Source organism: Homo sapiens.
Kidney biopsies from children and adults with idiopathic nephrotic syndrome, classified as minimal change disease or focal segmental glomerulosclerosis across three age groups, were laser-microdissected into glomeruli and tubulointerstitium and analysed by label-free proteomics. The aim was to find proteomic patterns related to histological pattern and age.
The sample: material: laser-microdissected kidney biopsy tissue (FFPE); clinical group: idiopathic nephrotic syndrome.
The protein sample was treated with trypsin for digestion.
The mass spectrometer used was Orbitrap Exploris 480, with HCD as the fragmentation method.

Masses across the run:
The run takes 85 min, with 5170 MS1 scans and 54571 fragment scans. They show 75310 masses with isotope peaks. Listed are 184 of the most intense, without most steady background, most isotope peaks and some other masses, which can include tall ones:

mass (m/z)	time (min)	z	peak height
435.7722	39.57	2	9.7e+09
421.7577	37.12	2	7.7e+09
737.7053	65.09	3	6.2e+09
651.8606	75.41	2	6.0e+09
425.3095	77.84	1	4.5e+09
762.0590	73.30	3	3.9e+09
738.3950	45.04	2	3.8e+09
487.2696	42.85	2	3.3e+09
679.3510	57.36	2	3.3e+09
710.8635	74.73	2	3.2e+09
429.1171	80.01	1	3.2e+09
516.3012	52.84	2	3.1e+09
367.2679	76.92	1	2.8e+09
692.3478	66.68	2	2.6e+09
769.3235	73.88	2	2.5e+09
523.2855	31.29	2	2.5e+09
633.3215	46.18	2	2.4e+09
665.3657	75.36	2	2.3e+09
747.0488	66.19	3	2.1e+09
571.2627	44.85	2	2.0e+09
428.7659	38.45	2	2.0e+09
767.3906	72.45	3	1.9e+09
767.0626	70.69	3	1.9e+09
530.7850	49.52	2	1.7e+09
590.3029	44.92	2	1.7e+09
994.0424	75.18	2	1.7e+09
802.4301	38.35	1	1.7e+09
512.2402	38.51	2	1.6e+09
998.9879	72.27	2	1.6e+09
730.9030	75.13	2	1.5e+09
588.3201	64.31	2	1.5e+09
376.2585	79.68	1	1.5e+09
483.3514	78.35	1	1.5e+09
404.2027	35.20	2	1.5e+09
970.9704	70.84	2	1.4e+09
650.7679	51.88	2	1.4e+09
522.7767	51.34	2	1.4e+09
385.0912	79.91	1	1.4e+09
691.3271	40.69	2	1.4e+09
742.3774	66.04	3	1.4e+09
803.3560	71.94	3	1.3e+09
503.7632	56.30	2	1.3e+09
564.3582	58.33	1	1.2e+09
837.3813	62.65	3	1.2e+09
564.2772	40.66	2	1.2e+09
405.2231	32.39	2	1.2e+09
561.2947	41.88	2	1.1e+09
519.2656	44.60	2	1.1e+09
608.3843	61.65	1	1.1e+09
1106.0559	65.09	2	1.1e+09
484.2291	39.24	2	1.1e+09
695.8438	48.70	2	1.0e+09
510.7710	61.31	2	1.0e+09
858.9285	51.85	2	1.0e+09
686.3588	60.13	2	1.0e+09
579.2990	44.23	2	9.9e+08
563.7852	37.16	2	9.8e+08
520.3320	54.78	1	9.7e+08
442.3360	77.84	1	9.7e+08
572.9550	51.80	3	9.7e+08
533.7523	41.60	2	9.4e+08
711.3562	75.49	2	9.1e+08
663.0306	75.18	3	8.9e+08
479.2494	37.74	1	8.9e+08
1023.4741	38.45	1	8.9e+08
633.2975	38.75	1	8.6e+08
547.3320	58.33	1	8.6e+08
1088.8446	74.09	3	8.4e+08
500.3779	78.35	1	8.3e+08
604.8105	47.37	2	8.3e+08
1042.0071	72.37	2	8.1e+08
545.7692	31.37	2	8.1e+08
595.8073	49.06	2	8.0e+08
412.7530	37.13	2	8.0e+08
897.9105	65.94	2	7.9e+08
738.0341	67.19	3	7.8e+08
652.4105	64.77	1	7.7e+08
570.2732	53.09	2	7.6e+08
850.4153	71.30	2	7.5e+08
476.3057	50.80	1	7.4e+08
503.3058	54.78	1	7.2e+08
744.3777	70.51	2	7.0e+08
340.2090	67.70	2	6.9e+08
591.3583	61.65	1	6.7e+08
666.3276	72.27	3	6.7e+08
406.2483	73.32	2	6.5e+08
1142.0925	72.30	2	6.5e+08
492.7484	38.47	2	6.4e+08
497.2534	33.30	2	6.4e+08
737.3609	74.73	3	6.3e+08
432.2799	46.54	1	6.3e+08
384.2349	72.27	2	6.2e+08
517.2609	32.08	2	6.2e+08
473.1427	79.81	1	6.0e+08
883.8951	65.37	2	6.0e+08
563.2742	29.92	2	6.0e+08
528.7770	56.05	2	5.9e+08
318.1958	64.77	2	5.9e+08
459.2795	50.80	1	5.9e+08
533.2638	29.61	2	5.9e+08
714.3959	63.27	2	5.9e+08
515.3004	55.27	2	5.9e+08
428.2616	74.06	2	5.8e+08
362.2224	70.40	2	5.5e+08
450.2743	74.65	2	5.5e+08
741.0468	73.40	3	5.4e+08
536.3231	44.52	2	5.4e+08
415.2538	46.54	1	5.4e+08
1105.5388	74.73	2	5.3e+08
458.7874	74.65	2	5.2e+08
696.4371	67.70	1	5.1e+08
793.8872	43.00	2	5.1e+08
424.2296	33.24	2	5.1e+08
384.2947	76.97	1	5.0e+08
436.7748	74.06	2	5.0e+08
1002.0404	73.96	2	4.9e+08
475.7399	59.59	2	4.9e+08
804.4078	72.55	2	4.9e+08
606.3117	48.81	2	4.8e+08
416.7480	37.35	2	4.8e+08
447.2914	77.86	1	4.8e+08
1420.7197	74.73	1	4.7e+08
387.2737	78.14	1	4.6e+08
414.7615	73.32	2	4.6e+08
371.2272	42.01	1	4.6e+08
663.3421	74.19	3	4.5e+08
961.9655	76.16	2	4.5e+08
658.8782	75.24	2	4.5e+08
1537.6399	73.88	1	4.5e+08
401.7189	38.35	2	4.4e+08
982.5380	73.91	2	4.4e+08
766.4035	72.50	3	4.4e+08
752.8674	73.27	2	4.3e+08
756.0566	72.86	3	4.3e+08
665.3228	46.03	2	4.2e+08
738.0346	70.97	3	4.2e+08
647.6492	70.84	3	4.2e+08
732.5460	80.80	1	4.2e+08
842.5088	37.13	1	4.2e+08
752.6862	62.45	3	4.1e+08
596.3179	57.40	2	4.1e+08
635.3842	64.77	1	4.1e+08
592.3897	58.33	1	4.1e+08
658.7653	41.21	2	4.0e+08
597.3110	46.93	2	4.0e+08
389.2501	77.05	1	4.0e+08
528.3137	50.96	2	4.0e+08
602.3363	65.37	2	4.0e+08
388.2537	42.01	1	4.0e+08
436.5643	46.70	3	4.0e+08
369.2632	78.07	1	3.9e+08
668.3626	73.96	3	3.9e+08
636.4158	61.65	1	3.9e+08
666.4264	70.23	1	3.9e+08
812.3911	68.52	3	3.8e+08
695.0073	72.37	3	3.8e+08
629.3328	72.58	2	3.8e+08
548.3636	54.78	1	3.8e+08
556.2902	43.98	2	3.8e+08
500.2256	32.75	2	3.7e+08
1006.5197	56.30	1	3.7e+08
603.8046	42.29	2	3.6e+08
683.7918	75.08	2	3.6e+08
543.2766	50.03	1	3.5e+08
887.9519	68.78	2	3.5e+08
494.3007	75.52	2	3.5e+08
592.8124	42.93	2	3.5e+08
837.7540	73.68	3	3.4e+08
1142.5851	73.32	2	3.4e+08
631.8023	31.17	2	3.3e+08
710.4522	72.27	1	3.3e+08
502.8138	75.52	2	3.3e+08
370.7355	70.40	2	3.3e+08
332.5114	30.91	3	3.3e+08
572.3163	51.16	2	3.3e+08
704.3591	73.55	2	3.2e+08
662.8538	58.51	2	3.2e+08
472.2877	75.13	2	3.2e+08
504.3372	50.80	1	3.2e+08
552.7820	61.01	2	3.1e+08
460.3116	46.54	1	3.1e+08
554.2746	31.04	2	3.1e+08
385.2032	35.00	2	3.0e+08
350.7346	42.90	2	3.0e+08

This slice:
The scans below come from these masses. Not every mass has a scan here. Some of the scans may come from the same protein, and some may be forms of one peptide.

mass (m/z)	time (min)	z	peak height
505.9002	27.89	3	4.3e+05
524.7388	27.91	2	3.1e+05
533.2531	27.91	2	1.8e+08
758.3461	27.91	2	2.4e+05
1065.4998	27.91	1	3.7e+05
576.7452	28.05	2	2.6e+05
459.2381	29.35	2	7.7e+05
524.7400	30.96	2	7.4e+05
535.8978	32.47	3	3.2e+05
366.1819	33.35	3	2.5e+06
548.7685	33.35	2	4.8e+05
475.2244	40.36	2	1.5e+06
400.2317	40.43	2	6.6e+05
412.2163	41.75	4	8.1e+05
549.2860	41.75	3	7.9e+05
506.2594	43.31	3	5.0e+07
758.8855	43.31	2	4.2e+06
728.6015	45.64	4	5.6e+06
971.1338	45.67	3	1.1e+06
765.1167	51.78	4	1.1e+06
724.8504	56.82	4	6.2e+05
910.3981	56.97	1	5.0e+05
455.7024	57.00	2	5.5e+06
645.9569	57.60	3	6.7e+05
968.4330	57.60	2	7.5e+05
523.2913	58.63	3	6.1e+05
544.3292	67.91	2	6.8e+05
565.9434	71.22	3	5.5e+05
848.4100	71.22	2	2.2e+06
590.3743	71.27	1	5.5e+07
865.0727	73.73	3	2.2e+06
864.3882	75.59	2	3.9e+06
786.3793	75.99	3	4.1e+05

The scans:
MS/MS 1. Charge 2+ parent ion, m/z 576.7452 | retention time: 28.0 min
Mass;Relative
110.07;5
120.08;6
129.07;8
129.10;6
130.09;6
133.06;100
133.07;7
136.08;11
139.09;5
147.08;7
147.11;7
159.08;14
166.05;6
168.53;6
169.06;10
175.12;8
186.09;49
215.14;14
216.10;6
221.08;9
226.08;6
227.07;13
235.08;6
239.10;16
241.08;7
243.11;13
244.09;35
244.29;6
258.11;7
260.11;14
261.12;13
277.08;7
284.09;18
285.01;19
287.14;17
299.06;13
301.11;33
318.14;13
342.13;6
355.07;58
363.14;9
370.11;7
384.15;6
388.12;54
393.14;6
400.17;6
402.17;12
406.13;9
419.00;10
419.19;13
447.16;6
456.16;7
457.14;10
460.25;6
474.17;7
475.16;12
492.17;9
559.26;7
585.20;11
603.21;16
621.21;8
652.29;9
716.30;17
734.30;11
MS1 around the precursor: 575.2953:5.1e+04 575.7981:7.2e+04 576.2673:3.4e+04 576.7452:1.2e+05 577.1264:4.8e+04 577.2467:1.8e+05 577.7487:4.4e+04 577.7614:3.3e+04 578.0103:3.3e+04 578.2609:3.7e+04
Peptide matches:
  EEM[Oxidation]SQLTGQN	very strong, 99%
Assignments: 133.06 (y1), 261.12 (y2), 318.14 (y3), 419.19 (y4), 406.13 (b3), 621.21 (b5), 734.30 (b6), 243.11 (y2-H2O), 244.09 (y2-NH3), 301.11 (y3-NH3), 402.17 (y4-NH3), 241.08 (b2-H2O), 342.13 (b3-CH4SO), 388.12 (b3-H2O), 475.16 (b4-H2O), 603.21 (b5-H2O), 716.30 (b6-H2O), 159.08 (int TG), 186.09 (int GQ), 215.14 (int LT), 235.08 (int M[Oxidation]S), 277.08 (int EM[Oxidation]), 287.14 (int TGQ), 492.17 (int EM[Oxidation]SQ)

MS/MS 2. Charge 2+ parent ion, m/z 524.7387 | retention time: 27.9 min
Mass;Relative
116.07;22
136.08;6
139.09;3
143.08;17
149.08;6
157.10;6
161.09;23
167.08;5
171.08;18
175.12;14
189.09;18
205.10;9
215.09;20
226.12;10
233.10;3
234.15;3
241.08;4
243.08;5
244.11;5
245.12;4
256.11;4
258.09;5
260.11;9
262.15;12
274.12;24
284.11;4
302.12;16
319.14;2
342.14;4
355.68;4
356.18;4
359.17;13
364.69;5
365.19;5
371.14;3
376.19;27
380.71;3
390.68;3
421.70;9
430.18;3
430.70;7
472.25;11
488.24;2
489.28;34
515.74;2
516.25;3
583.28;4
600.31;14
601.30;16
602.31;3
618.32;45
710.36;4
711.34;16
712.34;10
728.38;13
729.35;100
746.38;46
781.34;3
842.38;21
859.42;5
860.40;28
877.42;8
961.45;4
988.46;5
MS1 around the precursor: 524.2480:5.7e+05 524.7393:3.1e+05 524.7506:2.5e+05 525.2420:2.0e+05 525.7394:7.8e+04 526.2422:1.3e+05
Peptide matches:
  STMQ[Ammonia-loss]ELNSR	weak, 45%
  STMQELN[Ammonia-loss]SR	very weak, 25%
Assignments (first sequence): 175.12 (y1), 262.15 (y2), 376.19 (y3), 489.28 (y4), 618.32 (y5), 729.35 (y6), 860.40 (y7), 430.70 (y7^2), 961.45 (y8), 189.09 (b2), 245.12 (y2-NH3), 359.17 (y3-NH3), 472.25 (y4-NH3), 600.31 (y5-H2O), 601.30 (y5-NH3), 711.34 (y6-H2O), 712.34 (y6-NH3), 356.18 (y6-H2O^2), 842.38 (y7-H2O), 421.70 (y7-H2O^2), 171.08 (b2-H2O), 302.12 (b3-H2O), 161.09 (a2), 515.74 (parent-H2O^2), 205.10 (int TM-CO), 215.09 (int MQ[Ammonia-loss]-CO), 233.10 (int TM), 241.08 (int Q[Ammonia-loss]E), 243.08 (int MQ[Ammonia-loss]), 516.25 (parent-H2O^2 M+1)

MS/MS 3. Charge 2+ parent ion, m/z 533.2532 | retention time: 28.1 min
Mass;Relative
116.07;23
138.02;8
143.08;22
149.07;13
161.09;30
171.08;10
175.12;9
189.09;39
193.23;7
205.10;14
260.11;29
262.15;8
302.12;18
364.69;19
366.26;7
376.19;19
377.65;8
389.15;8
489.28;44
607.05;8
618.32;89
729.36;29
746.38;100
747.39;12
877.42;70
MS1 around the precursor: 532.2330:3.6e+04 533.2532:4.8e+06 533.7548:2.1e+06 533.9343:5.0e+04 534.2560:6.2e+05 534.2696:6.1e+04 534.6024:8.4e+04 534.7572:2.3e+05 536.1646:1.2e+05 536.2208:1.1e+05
Peptide matches:
  STMQELNSR	very strong, 99%
Assignments: 175.12 (y1), 262.15 (y2), 376.19 (y3), 489.28 (y4), 618.32 (y5), 746.38 (y6), 877.42 (y7), 189.09 (b2), 729.36 (y6-NH3), 364.69 (y6-H2O^2), 171.08 (b2-H2O), 302.12 (b3-H2O), 161.09 (a2), 260.11 (int MQ)

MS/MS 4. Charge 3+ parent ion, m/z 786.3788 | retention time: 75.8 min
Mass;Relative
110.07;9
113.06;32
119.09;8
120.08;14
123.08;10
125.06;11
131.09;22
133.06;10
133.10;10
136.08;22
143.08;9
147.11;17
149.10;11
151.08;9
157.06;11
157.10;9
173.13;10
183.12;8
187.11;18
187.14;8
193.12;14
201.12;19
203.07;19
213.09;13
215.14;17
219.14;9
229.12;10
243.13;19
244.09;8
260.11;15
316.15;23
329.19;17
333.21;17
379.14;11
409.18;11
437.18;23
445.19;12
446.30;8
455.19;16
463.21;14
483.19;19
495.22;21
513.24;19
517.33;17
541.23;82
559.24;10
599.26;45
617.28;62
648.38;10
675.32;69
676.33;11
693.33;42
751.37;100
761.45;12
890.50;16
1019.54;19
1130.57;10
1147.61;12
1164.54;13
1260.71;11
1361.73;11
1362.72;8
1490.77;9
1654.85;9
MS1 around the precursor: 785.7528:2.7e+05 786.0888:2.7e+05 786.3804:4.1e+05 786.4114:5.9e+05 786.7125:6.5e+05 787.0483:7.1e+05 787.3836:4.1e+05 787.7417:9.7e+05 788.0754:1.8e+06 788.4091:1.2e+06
Peptide matches:
  SDLEMQYETLQEELMALK[Carboxymethyl]K	moderate, 70%
Assignments: 147.11 (y1), 333.21 (y2), 446.30 (y3), 517.33 (y4), 648.38 (y5), 761.45 (y6), 890.50 (y7), 1019.54 (y8), 1147.61 (y9), 1260.71 (y10), 1361.73 (y11), 1490.77 (y12), 203.07 (b2), 316.15 (b3), 445.19 (b4), 215.14 (y3-NH3^2), 1130.57 (y9-NH3), 136.08 (imm Y)

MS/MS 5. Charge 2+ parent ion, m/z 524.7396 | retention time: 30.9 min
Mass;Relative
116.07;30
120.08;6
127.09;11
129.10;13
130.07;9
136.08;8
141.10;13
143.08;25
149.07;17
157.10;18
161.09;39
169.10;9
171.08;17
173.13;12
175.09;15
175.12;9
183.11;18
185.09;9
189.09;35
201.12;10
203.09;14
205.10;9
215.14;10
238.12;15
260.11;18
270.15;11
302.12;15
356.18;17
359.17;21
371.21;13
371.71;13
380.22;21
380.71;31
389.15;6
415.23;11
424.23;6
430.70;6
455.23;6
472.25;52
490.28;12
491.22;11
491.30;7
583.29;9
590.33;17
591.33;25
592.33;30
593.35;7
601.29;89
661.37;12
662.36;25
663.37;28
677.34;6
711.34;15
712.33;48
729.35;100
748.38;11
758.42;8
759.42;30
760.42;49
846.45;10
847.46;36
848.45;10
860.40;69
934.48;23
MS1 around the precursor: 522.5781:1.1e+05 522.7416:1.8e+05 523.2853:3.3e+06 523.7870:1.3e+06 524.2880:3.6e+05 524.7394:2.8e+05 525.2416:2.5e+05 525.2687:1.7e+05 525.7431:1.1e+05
Relative to scan 3, this peptide measures about 17.03 Da lighter. Recurring here: scan 3's b2 and y1. Shifted by that mass: that scan's y3 to 359.17, y4 to 472.25, y5 to 601.29, y6 to 729.35, y7 to 860.40.
Peptide matches:
  STMQELN[Ammonia-loss]SR	moderate, 75%
Assignments: 175.12 (y1), 359.17 (y3), 472.25 (y4), 601.29 (y5), 729.35 (y6), 860.40 (y7), 430.70 (y7^2), 189.09 (b2), 455.23 (y4-NH3), 583.29 (y5-H2O), 711.34 (y6-H2O), 712.33 (y6-NH3), 356.18 (y6-H2O^2), 171.08 (b2-H2O), 302.12 (b3-H2O), 161.09 (a2), 260.11 (int MQ), 389.15 (int MQE)

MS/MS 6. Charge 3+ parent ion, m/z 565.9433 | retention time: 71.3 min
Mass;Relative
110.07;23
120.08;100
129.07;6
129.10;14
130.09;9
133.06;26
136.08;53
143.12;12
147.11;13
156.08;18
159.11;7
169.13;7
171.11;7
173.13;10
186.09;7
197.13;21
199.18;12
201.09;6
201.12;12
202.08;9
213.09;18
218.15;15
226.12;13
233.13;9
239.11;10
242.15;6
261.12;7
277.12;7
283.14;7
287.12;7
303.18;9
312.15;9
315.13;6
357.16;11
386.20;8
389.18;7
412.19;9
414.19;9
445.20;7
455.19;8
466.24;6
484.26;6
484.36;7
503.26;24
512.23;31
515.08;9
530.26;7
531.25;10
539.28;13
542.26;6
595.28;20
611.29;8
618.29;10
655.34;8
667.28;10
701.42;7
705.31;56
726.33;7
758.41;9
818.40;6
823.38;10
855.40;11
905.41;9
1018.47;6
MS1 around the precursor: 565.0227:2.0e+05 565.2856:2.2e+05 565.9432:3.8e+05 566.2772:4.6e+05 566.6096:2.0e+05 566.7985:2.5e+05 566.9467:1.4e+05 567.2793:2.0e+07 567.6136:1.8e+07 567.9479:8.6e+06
Peptide matches:
  GGAEVQIFAPDVPQMH	very strong, 99%
Assignments: 156.08 (y1), 287.12 (y2), 512.23 (y4), 611.29 (y5), 726.33 (y6), 823.38 (y7), 412.19 (y7^2), 186.09 (b3), 315.13 (b4), 542.26 (b6), 655.34 (b7), 312.15 (int PDV), 110.07 (imm H), 120.08 (imm F)

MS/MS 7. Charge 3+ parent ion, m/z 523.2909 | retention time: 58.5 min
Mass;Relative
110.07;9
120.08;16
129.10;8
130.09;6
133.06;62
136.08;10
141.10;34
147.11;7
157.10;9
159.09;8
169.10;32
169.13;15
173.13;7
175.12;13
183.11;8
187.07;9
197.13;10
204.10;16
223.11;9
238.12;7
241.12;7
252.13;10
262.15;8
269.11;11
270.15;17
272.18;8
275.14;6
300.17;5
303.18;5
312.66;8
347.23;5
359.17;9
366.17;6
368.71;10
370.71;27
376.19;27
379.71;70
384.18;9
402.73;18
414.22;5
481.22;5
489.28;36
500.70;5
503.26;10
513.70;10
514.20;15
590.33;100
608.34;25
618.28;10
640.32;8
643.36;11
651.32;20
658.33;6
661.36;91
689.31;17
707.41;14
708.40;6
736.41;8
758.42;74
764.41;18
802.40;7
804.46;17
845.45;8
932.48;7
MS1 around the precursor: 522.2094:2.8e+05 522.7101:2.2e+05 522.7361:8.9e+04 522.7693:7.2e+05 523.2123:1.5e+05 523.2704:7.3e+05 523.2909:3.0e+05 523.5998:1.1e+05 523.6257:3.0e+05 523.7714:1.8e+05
Peptide matches:
  GGQTHLGLPVFNTVK	very strong, 99%
Assignments: 147.11 (y1), 347.23 (y3), 608.34 (y5), 707.41 (y6), 804.46 (y7), 402.73 (y7^2), 481.22 (b5), 651.32 (b7), 764.41 (b8), 129.10 (y1-H2O), 130.09 (y1-NH3), 590.33 (y5-H2O), 736.41 (a8), 110.07 (imm H), 120.08 (imm F)

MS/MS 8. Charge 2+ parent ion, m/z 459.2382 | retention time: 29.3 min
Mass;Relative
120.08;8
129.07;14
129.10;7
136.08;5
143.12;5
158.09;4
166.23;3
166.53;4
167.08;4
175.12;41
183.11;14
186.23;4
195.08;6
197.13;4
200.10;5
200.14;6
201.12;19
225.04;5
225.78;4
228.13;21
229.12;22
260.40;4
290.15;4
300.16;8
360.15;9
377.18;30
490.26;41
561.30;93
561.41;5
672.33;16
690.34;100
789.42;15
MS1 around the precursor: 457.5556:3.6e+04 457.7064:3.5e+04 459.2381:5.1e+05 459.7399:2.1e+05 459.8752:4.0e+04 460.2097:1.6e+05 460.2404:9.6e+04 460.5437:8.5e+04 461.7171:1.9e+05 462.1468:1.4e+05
Peptide matches:
  GAVEAISDR	very strong, 99%
Assignments: 175.12 (y1), 290.15 (y2), 377.18 (y3), 490.26 (y4), 561.30 (y5), 690.34 (y6), 789.42 (y7), 129.07 (b2), 228.13 (b3), 158.09 (y1-NH3), 360.15 (y3-NH3), 672.33 (y6-H2O), 200.14 (a3), 183.11 (int IS-H2O), 201.12 (int IS), 229.12 (int VE), 300.16 (int AVE)

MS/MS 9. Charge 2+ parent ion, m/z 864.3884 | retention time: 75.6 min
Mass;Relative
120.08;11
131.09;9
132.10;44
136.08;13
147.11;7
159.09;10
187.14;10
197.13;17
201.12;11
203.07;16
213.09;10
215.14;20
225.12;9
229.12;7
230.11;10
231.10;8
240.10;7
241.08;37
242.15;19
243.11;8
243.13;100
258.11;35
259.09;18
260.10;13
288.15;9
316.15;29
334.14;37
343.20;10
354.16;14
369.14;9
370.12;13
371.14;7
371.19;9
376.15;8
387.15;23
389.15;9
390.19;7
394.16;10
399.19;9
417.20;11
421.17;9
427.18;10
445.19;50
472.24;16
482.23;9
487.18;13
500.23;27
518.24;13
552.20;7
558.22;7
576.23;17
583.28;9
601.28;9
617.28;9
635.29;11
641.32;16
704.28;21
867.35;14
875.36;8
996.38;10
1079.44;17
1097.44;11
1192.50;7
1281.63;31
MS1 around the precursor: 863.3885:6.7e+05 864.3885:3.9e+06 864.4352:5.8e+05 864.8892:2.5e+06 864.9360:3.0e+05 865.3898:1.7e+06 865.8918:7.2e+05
Peptide matches:
  SDLEMQYETLQEEL	very strong, 99%
Assignments: 132.10 (y1), 390.19 (y3), 518.24 (y4), 203.07 (b2), 316.15 (b3), 445.19 (b4), 576.23 (b5), 704.28 (b6), 867.35 (b7), 996.38 (b8), 1097.44 (b9), 243.13 (y2-H2O), 500.23 (y4-H2O), 427.18 (b4-H2O), 558.22 (b5-H2O), 1079.44 (b9-H2O), 1192.50 (b10-H2O), 288.15 (a3), 417.20 (a4), 187.14 (int TL-CO), 197.13 (int TL-H2O), 213.09 (int ET-H2O), 215.14 (int TL), 229.12 (int DL), 230.11 (int QE-CO), 231.10 (int ET), 240.10 (int QE-H2O), 241.08 (int EE-H2O), 242.15 (int LQ), 258.11 (int QE), 259.09 (int EE), 260.10 (int MQ), 343.20 (int TLQ), 369.14 (int QEE-H2O), 371.14 (int EMQ-H2O), 371.19 (int LQE), 376.15 (int YET-H2O), 387.15 (int QEE), 389.15 (int EMQ), 394.16 (int YET), 421.17 (int QYE), 472.24 (int ETLQ), 136.08 (imm Y)

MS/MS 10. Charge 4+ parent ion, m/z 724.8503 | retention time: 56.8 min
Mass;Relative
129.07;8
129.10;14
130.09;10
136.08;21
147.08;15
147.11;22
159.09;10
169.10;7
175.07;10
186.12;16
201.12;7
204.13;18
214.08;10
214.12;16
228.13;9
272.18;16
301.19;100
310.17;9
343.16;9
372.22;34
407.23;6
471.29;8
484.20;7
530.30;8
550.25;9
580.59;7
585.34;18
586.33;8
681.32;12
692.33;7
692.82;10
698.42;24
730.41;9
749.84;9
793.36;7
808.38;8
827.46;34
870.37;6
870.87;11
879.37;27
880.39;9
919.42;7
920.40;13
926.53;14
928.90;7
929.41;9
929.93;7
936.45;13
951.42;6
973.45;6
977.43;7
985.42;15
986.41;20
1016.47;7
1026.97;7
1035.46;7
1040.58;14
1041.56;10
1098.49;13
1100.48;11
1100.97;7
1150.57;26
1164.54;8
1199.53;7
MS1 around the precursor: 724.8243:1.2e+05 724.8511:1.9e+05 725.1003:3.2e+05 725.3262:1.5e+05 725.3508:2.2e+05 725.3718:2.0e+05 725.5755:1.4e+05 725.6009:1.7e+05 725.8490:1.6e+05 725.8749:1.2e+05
Peptide matches:
  N[Deamidated]HKEEMSQLTGQNSGDVNVEINVAPGK	moderate, 70%
  NHKEEMSQ[Deamidated]LTGQNSGDVNVEINVAPGK	very weak, 25%
Assignments (first sequence): 147.11 (y1), 204.13 (y2), 301.19 (y3), 372.22 (y4), 471.29 (y5), 585.34 (y6), 698.42 (y7), 827.46 (y8), 926.53 (y9), 1040.58 (y10), 1098.49 (b9), 1199.53 (b10), 692.82 (b12^2), 749.84 (b13^2), 793.36 (b14^2), 879.37 (b16^2), 928.90 (b17^2), 1035.46 (b19^2), 129.10 (y1-H2O), 130.09 (y1-NH3), 186.12 (y2-H2O), 484.20 (b8-H2O^2), 870.37 (b16-H2O^2), 870.87 (b16-NH3^2), 920.40 (b17-NH3^2), 977.43 (b18-NH3^2), 1026.97 (b19-NH3^2), 169.10 (int AP), 214.12 (int VN), 228.13 (int IN), 343.16 (int NVE), 929.41 (b17^2 M+1)

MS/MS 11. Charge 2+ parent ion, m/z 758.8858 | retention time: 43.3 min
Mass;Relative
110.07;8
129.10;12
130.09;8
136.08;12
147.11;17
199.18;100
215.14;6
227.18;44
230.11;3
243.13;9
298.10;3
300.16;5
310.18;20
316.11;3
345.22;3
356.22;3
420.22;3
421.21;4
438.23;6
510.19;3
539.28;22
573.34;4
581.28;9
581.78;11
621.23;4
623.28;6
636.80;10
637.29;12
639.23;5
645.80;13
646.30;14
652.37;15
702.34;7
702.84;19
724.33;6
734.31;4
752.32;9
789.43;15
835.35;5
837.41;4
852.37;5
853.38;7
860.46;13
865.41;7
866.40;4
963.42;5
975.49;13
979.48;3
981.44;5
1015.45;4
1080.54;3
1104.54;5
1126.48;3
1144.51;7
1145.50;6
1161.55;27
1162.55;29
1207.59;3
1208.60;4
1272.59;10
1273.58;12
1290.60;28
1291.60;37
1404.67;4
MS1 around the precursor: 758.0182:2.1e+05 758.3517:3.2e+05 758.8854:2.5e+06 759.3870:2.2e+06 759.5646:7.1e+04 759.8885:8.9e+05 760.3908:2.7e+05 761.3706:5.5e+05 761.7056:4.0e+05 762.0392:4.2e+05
Peptide matches:
  LLEGEDAHLTQYK	very strong, 99%
Assignments: 147.11 (y1), 310.18 (y2), 438.23 (y3), 539.28 (y4), 652.37 (y5), 789.43 (y6), 860.46 (y7), 975.49 (y8), 1104.54 (y9), 1161.55 (y10), 581.28 (y10^2), 1290.60 (y11), 645.80 (y11^2), 702.34 (y12^2), 227.18 (b2), 356.22 (b3), 865.41 (b8), 1207.59 (b11), 129.10 (y1-H2O), 130.09 (y1-NH3), 420.22 (y3-H2O), 421.21 (y3-NH3), 1272.59 (y11-H2O), 1273.58 (y11-NH3), 636.80 (y11-H2O^2), 637.29 (y11-NH3^2), 199.18 (a2), 837.41 (a8), 215.14 (int LT), 230.11 (int TQ), 243.13 (int LE), 298.10 (int EGE-H2O), 300.16 (int LEG), 316.11 (int EGE), 110.07 (imm H), 136.08 (imm Y), 581.78 (y10^2 M+1), 646.30 (y11^2 M+1), 1162.55 (y10 M+1), 1208.60 (b11 M+1), 1291.60 (y11 M+1)

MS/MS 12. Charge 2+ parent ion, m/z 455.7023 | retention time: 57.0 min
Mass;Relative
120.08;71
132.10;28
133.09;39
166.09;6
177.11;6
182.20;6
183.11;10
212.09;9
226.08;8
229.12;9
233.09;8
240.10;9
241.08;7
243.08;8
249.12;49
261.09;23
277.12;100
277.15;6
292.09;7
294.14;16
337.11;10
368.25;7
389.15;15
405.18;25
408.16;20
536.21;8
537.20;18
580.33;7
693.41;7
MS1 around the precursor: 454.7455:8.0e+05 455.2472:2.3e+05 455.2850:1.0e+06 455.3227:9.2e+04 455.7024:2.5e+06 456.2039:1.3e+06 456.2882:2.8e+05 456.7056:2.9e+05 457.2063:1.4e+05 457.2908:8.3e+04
Peptide matches:
  FEMEQNL	strong, 90%
Assignments: 132.10 (y1), 277.12 (b2), 408.16 (b3), 537.20 (b4), 229.12 (y2-NH3), 249.12 (a2), 233.09 (int EM-CO), 243.08 (int EM-H2O), 261.09 (int EM), 389.15 (int MEQ), 120.08 (imm F)

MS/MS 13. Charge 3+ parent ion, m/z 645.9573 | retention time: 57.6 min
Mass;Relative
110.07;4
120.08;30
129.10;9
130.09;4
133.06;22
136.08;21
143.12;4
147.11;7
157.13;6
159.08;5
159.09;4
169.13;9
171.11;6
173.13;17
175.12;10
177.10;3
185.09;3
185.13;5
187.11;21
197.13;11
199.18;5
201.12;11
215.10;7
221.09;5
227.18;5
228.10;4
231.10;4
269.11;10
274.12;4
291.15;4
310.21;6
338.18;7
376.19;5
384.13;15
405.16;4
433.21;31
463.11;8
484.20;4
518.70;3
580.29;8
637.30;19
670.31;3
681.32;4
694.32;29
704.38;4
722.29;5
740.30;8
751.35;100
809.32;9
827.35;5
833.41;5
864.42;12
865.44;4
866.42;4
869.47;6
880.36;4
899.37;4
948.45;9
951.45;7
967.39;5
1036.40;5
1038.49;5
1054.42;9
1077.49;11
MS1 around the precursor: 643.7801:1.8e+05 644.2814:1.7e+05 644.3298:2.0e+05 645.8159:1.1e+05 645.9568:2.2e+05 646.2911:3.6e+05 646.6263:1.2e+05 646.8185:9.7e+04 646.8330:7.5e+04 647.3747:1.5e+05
Peptide matches:
  YGGGSGGGFSASSLGGGFGGGSR	very strong, 99%
Assignments: 175.12 (y1), 376.19 (y4), 433.21 (y5), 580.29 (y6), 637.30 (y7), 694.32 (y8), 751.35 (y9), 864.42 (y10), 951.45 (y11), 1038.49 (y12), 221.09 (b2), 740.30 (b9), 722.29 (b9-H2O), 809.32 (b10-H2O), 880.36 (b11-H2O), 967.39 (b12-H2O), 1054.42 (b13-H2O), 143.12 (int LG-CO), 159.08 (int SA), 171.11 (int LG), 173.13 (int SL-CO), 201.12 (int SL), 120.08 (imm F), 136.08 (imm Y)

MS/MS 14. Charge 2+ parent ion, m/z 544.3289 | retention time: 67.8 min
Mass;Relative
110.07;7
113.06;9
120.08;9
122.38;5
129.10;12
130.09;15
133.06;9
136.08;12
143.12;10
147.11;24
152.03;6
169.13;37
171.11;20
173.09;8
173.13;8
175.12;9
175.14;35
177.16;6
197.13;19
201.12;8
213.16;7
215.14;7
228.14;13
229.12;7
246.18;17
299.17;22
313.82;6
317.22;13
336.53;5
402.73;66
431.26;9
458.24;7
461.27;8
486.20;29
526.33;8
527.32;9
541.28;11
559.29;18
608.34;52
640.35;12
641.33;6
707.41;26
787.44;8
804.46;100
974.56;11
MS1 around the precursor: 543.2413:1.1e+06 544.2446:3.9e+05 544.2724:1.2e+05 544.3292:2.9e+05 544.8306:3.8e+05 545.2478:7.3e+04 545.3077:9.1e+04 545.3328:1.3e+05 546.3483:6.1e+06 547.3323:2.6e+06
Relative to scan 7, this peptide measures about 480.21 Da lighter. Recurring here: scan 7's y1, y5, y6, y7 and y7^2. Moved by the same mass: that scan's b7 to 171.11 (b2 here).
Peptide matches:
  LGLPVFNTVK	very strong, 99%
Assignments: 147.11 (y1), 246.18 (y2), 461.27 (y4), 608.34 (y5), 707.41 (y6), 804.46 (y7), 402.73 (y7^2), 974.56 (y9), 171.11 (b2), 129.10 (y1-H2O), 130.09 (y1-NH3), 787.44 (y7-NH3), 143.12 (a2), 169.13 (int PV-CO), 173.13 (int TV-CO), 197.13 (int PV), 201.12 (int TV), 458.24 (int PVFN), 559.29 (int PVFNT), 120.08 (imm F)

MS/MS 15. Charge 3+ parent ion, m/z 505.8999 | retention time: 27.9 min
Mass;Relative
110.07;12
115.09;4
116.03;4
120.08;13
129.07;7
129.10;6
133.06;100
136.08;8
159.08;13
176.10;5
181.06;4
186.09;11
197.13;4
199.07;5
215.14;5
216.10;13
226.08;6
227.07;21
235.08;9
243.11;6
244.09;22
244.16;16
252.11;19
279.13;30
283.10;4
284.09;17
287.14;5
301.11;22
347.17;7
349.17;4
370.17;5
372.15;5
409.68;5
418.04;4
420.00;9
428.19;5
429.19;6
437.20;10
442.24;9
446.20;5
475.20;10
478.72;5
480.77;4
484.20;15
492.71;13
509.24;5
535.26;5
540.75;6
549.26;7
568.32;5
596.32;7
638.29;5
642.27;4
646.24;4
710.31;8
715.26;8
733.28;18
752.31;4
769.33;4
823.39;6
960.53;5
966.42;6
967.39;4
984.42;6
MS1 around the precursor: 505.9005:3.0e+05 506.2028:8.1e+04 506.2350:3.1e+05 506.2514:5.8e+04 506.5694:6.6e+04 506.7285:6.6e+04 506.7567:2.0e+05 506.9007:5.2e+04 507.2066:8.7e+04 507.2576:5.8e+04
Compared with scan 1, this peptide measures about 363.20 Da heavier. The peaks in common include that scan's y1. Shifted by that mass: that scan's b3 to 769.33 (b6 here), b5 to 984.42 (b8 here).
Peptide matches:
  NHKEEMSQLTGQN	very strong, 99%
Assignments: 133.06 (y1), 252.11 (b2), 509.24 (b4), 638.29 (b5), 769.33 (b6), 984.42 (b8), 492.71 (b8^2), 549.26 (b9^2), 116.03 (y1-NH3), 243.11 (y2-H2O), 244.09 (y2-NH3), 301.11 (y3-NH3), 235.08 (b2-NH3), 752.31 (b6-NH3), 966.42 (b8-H2O), 967.39 (b8-NH3), 484.20 (b8-NH3^2), 540.75 (b9-NH3^2), 159.08 (int TG), 186.09 (int GQ), 197.13 (int LT-H2O), 215.14 (int LT), 216.10 (int SQ), 287.14 (int TGQ), 110.07 (imm H)

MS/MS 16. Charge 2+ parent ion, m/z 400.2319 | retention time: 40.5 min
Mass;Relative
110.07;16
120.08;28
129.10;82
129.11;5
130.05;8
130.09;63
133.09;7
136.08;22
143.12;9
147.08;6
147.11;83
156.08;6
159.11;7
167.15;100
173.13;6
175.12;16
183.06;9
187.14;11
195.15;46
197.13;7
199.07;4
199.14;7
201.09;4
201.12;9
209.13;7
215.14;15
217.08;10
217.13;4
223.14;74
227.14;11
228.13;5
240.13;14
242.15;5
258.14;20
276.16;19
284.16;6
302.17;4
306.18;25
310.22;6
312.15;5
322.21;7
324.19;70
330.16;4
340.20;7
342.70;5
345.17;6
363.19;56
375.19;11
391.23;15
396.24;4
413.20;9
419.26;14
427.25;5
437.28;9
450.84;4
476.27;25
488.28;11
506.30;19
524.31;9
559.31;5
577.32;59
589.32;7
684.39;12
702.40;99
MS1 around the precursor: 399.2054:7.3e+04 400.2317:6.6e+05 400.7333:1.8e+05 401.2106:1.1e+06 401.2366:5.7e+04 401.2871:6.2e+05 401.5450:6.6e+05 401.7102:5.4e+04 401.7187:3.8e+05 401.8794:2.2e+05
Peptide matches:
  LID[Dehydrated]LSEK	strong, 85%
Assignments: 147.11 (y1), 276.16 (y2), 363.19 (y3), 476.27 (y4), 324.19 (b3), 437.28 (b4), 524.31 (b5), 129.10 (y1-H2O), 130.09 (y1-NH3), 258.14 (y2-H2O), 345.17 (y3-H2O), 306.18 (b3-H2O), 419.26 (b4-H2O), 506.30 (b5-H2O), 391.23 (parent-H2O^2), 312.15 (int LSE-H2O), 330.16 (int LSE)

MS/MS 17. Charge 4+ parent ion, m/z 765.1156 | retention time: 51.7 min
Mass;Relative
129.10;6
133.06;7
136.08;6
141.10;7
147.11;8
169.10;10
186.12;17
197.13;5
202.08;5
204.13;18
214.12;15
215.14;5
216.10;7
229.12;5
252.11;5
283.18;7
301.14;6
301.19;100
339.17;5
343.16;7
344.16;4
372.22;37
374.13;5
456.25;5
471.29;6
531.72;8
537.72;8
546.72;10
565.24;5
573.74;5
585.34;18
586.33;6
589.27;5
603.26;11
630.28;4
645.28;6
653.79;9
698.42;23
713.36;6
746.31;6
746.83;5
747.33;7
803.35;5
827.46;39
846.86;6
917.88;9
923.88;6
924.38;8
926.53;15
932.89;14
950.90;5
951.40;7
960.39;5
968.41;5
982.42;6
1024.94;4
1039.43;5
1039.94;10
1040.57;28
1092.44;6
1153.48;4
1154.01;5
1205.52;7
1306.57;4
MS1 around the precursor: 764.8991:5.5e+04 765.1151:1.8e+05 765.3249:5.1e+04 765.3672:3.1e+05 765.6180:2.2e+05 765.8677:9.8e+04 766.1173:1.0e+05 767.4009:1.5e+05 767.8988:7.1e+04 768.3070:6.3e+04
Peptide matches:
  NHK[Hex]EEMSQLTGQNSGDVNVEINVAPGK	moderate, 80%
Assignments: 147.11 (y1), 204.13 (y2), 301.19 (y3), 372.22 (y4), 471.29 (y5), 585.34 (y6), 698.42 (y7), 827.46 (y8), 926.53 (y9), 1040.57 (y10), 252.11 (b2), 573.74 (b8^2), 630.28 (b9^2), 129.10 (y1-H2O), 186.12 (y2-H2O), 283.18 (y3-H2O), 950.90 (b16-H2O^2), 951.40 (b16-NH3^2), 141.10 (int AP-CO), 169.10 (int AP), 197.13 (int LT-H2O), 202.08 (int NS), 214.12 (int VN), 215.14 (int LT), 216.10 (int SQ), 229.12 (int VE), 343.16 (int NVE), 374.13 (int NSGD)

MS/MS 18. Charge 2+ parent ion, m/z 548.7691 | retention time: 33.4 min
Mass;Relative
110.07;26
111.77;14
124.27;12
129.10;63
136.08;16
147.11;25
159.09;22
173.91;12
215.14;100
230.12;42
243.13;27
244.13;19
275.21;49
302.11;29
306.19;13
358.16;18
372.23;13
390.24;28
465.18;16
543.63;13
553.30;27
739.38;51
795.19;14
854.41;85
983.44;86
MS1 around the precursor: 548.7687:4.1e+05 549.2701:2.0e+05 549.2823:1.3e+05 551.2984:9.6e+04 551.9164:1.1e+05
Peptide matches:
  IQ[Deamidated]DWYDKK	very strong, 99%
Assignments: 147.11 (y1), 275.21 (y2), 390.24 (y3), 553.30 (y4), 739.38 (y5), 854.41 (y6), 983.44 (y7), 243.13 (b2), 358.16 (b3), 129.10 (y1-H2O), 372.23 (y3-H2O), 215.14 (a2), 244.13 (int DK), 302.11 (int DW), 136.08 (imm Y), 159.09 (imm W)

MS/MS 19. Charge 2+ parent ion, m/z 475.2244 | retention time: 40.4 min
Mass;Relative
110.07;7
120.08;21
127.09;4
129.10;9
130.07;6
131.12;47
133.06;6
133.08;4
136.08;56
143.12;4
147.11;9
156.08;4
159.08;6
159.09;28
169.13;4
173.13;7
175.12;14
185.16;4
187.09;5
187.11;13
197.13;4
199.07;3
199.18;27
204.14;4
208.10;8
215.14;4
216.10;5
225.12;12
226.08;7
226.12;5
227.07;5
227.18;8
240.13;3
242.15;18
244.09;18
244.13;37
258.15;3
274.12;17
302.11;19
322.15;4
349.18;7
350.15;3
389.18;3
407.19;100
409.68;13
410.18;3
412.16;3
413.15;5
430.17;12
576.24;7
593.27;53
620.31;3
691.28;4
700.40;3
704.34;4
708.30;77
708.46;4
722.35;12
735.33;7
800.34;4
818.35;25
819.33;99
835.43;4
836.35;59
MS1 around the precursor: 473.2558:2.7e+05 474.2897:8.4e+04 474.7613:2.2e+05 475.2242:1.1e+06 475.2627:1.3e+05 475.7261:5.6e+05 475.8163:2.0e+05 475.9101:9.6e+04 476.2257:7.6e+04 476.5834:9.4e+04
Peptide matches:
  IQDWYD[Dehydrated]K	strong, 90%
Assignments: 147.11 (y1), 244.13 (y2), 407.19 (y3), 593.27 (y4), 708.30 (y5), 836.35 (y6), 242.15 (b2), 129.10 (y1-H2O), 226.12 (y2-H2O), 389.18 (y3-H2O), 576.24 (y4-NH3), 691.28 (y5-NH3), 818.35 (y6-H2O), 819.33 (y6-NH3), 409.68 (y6-H2O^2), 225.12 (b2-NH3), 216.10 (int QD-CO), 244.09 (int QD), 274.12 (int DW-CO), 302.11 (int DW), 322.15 (int WY-CO), 350.15 (int WY), 430.17 (int QDW), 136.08 (imm Y), 159.09 (imm W)

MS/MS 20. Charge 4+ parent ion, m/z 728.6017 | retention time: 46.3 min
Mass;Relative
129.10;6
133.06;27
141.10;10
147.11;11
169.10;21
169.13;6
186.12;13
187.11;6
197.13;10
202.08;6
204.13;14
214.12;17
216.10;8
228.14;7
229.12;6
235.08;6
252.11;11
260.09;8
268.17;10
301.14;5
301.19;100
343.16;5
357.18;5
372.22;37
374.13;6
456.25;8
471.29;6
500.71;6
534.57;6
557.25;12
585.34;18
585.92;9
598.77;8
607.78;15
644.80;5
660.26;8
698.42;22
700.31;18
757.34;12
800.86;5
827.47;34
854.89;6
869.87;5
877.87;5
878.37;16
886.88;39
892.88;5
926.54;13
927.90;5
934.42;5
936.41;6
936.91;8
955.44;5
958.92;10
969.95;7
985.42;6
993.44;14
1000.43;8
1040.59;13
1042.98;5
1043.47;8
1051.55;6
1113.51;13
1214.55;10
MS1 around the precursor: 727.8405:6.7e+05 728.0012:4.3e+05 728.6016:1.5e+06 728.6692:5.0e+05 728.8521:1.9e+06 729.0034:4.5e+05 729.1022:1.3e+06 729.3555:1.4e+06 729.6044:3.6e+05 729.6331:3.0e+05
Peptide matches:
  NHKEEM[Oxidation]SQLTGQNSGDVNVEINVAPGK	very strong, 99%
Assignments: 147.11 (y1), 204.13 (y2), 301.19 (y3), 372.22 (y4), 471.29 (y5), 585.34 (y6), 698.42 (y7), 827.47 (y8), 926.54 (y9), 1040.59 (y10), 252.11 (b2), 1000.43 (b8), 500.71 (b8^2), 1113.51 (b9), 557.25 (b9^2), 1214.55 (b10), 607.78 (b10^2), 700.31 (b12^2), 757.34 (b13^2), 800.86 (b14^2), 886.88 (b16^2), 936.41 (b17^2), 993.44 (b18^2), 1042.98 (b19^2), 129.10 (y1-H2O), 186.12 (y2-H2O), 187.11 (y2-NH3), 235.08 (b2-NH3), 598.77 (b10-H2O^2), 877.87 (b16-H2O^2), 878.37 (b16-NH3^2), 927.90 (b17-NH3^2), 141.10 (int AP-CO), 169.10 (int AP), 202.08 (int NS), 214.12 (int VN), 216.10 (int SQ), 228.14 (int IN), 229.12 (int VE), 260.09 (int SGD), 268.17 (int VAP), 343.16 (int NVE), 357.18 (int EIN), 374.13 (int NSGD), 456.25 (int NVEI), 936.91 (b17^2 M+1)

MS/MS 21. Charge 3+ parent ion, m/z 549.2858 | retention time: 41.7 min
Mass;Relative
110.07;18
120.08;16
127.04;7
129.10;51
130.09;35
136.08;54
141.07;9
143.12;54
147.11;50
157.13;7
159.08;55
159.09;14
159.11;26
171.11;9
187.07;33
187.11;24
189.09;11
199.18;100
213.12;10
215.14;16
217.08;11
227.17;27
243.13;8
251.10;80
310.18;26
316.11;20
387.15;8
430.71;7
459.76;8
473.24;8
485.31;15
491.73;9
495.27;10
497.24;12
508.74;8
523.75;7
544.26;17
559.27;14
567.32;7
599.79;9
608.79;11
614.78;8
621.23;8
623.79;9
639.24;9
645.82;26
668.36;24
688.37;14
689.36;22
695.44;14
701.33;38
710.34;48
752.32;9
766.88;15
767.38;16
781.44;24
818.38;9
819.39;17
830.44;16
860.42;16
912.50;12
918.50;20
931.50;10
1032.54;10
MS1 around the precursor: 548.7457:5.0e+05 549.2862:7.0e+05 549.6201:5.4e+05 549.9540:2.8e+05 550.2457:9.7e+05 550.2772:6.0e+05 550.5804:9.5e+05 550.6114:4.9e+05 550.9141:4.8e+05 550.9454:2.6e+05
Compared with scan 11, this peptide measures about 129.08 Da heavier. The peaks in common include that scan's b2 and y1. Moved by the same mass, divided by the ion's charge: scan 11's y3 to 567.32 (y4 here), y4 to 668.36 (y5 here), y5 to 781.44 (y6 here), y6 to 918.50 (y7 here), y10^2 to 645.82 (y11^2 here).
Peptide matches:
  LLEGEDAHLTQ[Deamidated]YKK	strong, 95%
Assignments: 147.11 (y1), 567.32 (y4), 668.36 (y5), 781.44 (y6), 918.50 (y7), 459.76 (y7^2), 495.27 (y8^2), 645.82 (y11^2), 710.34 (y12^2), 766.88 (y13^2), 227.17 (b2), 129.10 (y1-H2O), 130.09 (y1-NH3), 608.79 (y10-NH3^2), 701.33 (y12-H2O^2), 199.18 (a2), 159.08 (int EG-CO), 187.07 (int EG), 215.14 (int LT), 243.13 (int LE), 316.11 (int EGE), 110.07 (imm H), 136.08 (imm Y), 767.38 (y13^2 M+1)

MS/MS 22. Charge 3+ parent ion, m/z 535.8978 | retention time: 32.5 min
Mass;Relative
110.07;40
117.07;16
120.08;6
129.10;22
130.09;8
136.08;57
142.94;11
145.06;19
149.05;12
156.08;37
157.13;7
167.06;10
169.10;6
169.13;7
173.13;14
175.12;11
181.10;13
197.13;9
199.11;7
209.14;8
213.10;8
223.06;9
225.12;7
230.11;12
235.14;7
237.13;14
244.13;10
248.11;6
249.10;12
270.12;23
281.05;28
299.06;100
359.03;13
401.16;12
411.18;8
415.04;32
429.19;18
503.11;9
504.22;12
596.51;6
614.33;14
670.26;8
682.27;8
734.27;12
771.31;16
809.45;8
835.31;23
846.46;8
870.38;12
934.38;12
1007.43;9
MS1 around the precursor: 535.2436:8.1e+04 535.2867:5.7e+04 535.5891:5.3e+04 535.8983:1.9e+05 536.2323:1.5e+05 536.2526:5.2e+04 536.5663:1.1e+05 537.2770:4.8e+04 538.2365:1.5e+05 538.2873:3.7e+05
Peptide matches:
  SGVYQHVTGEM[Oxidation]MGGH	strong, 95%
Assignments: 156.08 (y1), 213.10 (y2), 270.12 (y3), 401.16 (y4), 734.27 (y7), 835.31 (y8), 934.38 (y9), 145.06 (b2), 244.13 (b3), 670.26 (y7-CH4SO), 771.31 (y8-CH4SO), 870.38 (y9-CH4SO), 117.07 (a2), 429.19 (int YQH), 110.07 (imm H), 136.08 (imm Y)

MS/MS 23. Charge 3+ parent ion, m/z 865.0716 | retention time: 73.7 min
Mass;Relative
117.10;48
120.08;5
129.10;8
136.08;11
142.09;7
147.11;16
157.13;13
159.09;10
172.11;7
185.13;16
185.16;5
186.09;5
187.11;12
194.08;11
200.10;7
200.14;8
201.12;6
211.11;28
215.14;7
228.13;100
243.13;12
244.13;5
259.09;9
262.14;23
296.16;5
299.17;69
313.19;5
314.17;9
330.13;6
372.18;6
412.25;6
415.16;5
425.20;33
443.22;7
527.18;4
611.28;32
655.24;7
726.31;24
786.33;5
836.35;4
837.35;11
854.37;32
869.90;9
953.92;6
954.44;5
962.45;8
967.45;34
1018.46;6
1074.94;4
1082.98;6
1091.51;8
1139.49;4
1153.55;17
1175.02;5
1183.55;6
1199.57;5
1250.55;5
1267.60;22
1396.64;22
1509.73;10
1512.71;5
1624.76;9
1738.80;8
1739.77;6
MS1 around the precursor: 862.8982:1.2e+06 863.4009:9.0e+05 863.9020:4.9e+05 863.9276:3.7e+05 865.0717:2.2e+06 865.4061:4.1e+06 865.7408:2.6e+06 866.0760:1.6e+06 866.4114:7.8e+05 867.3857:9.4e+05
Peptide matches:
  VQALEEANNDLENK[Carboxymethyl]IQDWYDK	moderate, 75%
Assignments: 147.11 (y1), 262.14 (y2), 425.20 (y3), 611.28 (y4), 726.31 (y5), 854.37 (y6), 967.45 (y7), 1153.55 (y8), 1267.60 (y9), 1396.64 (y10), 1509.73 (y11), 1624.76 (y12), 1738.80 (y13), 869.90 (y13^2), 962.45 (y15^2), 1183.55 (y19^2), 228.13 (b2), 299.17 (b3), 412.25 (b4), 129.10 (y1-H2O), 244.13 (y2-H2O), 836.35 (y6-H2O), 837.35 (y6-NH3), 1250.55 (y9-NH3), 953.92 (y15-NH3^2), 1018.46 (y16-NH3^2), 1082.98 (y17-NH3^2), 1139.49 (y18-NH3^2), 1175.02 (y19-NH3^2), 211.11 (b2-NH3), 200.14 (a2), 157.13 (int AL-CO), 172.11 (int QA-CO), 185.13 (int AL), 186.09 (int AN), 200.10 (int QA), 215.14 (int LE-CO), 243.13 (int LE), 259.09 (int EE), 296.16 (int ALE-H2O), 313.19 (int QAL), 314.17 (int ALE), 330.13 (int EEA), 372.18 (int LEE), 415.16 (int ANND), 136.08 (imm Y), 159.09 (imm W)

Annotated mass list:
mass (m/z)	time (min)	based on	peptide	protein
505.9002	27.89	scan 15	NHKEEMSQLTGQN	KRT9 (or a close relative), a contaminant
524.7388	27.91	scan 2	STMQ[Ammonia-loss]ELNSR (only a guess)	KRT9 (or a close relative), a contaminant, if the peptide is right
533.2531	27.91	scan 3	STMQELNSR	KRT9 (or a close relative), a contaminant
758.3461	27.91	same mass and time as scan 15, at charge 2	NHKEEMSQLTGQN	KRT9 (or a close relative), a contaminant
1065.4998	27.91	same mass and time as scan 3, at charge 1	STMQELNSR	KRT9 (or a close relative), a contaminant
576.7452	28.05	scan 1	EEM[Oxidation]SQLTGQN	KRT9 (or a close relative), a contaminant
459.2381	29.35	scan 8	GAVEAISDR	CTSB
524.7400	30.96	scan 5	STMQELN[Ammonia-loss]SR (uncertain)	KRT9 (or a close relative), a contaminant, if the peptide is right
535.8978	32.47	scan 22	SGVYQHVTGEM[Oxidation]MGGH	CTSB
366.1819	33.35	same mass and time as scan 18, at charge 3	IQ[Deamidated]DWYDKK	KRT9 (or a close relative), a contaminant
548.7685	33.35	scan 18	IQ[Deamidated]DWYDKK	KRT9 (or a close relative), a contaminant
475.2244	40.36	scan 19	IQDWYD[Dehydrated]K	KRT9 (or a close relative), a contaminant
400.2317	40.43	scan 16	LID[Dehydrated]LSEK	TTN (or a close relative)
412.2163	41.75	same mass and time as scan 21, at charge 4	LLEGEDAHLTQ[Deamidated]YKK	KRT17 (or a close relative), a contaminant
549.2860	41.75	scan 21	LLEGEDAHLTQ[Deamidated]YKK	KRT17 (or a close relative), a contaminant
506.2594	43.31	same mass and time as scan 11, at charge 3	LLEGEDAHLTQYK	KRT17 (or a close relative), a contaminant
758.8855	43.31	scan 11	LLEGEDAHLTQYK	KRT17 (or a close relative), a contaminant
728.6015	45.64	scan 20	NHKEEM[Oxidation]SQLTGQNSGDVNVEINVAPGK	KRT9 (or a close relative), a contaminant
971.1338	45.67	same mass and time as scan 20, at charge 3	NHKEEM[Oxidation]SQLTGQNSGDVNVEINVAPGK	KRT9 (or a close relative), a contaminant
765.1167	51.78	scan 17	NHK[Hex]EEMSQLTGQNSGDVNVEINVAPGK (uncertain)	KRT9 (or a close relative), a contaminant, if the peptide is right
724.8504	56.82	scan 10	N[Deamidated]HKEEMSQLTGQNSGDVNVEINVAPGK (site uncertain)	KRT9 (or a close relative), a contaminant
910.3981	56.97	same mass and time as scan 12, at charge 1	FEMEQNL	KRT9 (or a close relative), a contaminant
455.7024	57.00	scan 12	FEMEQNL	KRT9 (or a close relative), a contaminant
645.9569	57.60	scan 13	YGGGSGGGFSASSLGGGFGGGSR	KRT9 (or a close relative), a contaminant
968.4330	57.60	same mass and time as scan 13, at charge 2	YGGGSGGGFSASSLGGGFGGGSR	KRT9 (or a close relative), a contaminant
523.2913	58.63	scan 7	GGQTHLGLPVFNTVK	SUCLG1
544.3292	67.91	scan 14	LGLPVFNTVK	SUCLG1
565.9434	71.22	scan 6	GGAEVQIFAPDVPQMH	GATD3
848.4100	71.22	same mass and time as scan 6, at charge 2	GGAEVQIFAPDVPQMH	GATD3
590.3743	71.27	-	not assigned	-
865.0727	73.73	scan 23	VQALEEANNDLENK[Carboxymethyl]IQDWYDK (uncertain)	KRT9 (or a close relative), a contaminant, if the peptide is right
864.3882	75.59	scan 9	SDLEMQYETLQEEL	KRT9 (or a close relative), a contaminant
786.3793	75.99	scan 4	SDLEMQYETLQEELMALK[Carboxymethyl]K (uncertain)	KRT9 (or a close relative), a contaminant, if the peptide is right

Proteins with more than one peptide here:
- Scans 1, 3, 9, 10, 12, 13, 15, 18, 19 and 20: 9 peptides of Keratin, type I cytoskeletal 9 (KRT9, P35527), a common contaminant. These scans cover residues 73-95, 155-163, 185-192, 243-249, 272-285 and 291-317 of its 623 residues. Scans 2, 4, 5, 17 and 23 may belong here too.
- Scans 7 and 14: 2 peptides of Succinate--CoA ligase [ADP/GDP-forming] subunit alpha, mitochondrial (SUCLG1, P53597). These scans cover residues 91-105 of its 346 residues.
- Scans 8 and 22: 2 peptides of Cathepsin B (CTSB, P07858). These scans cover residues 112-120 and 264-278 of its 339 residues.
- Scans 11 and 21: 2 peptides of Keratin, type I cytoskeletal 17 (KRT17, Q04695), a common contaminant. These scans cover residues 387-400 of its 432 residues.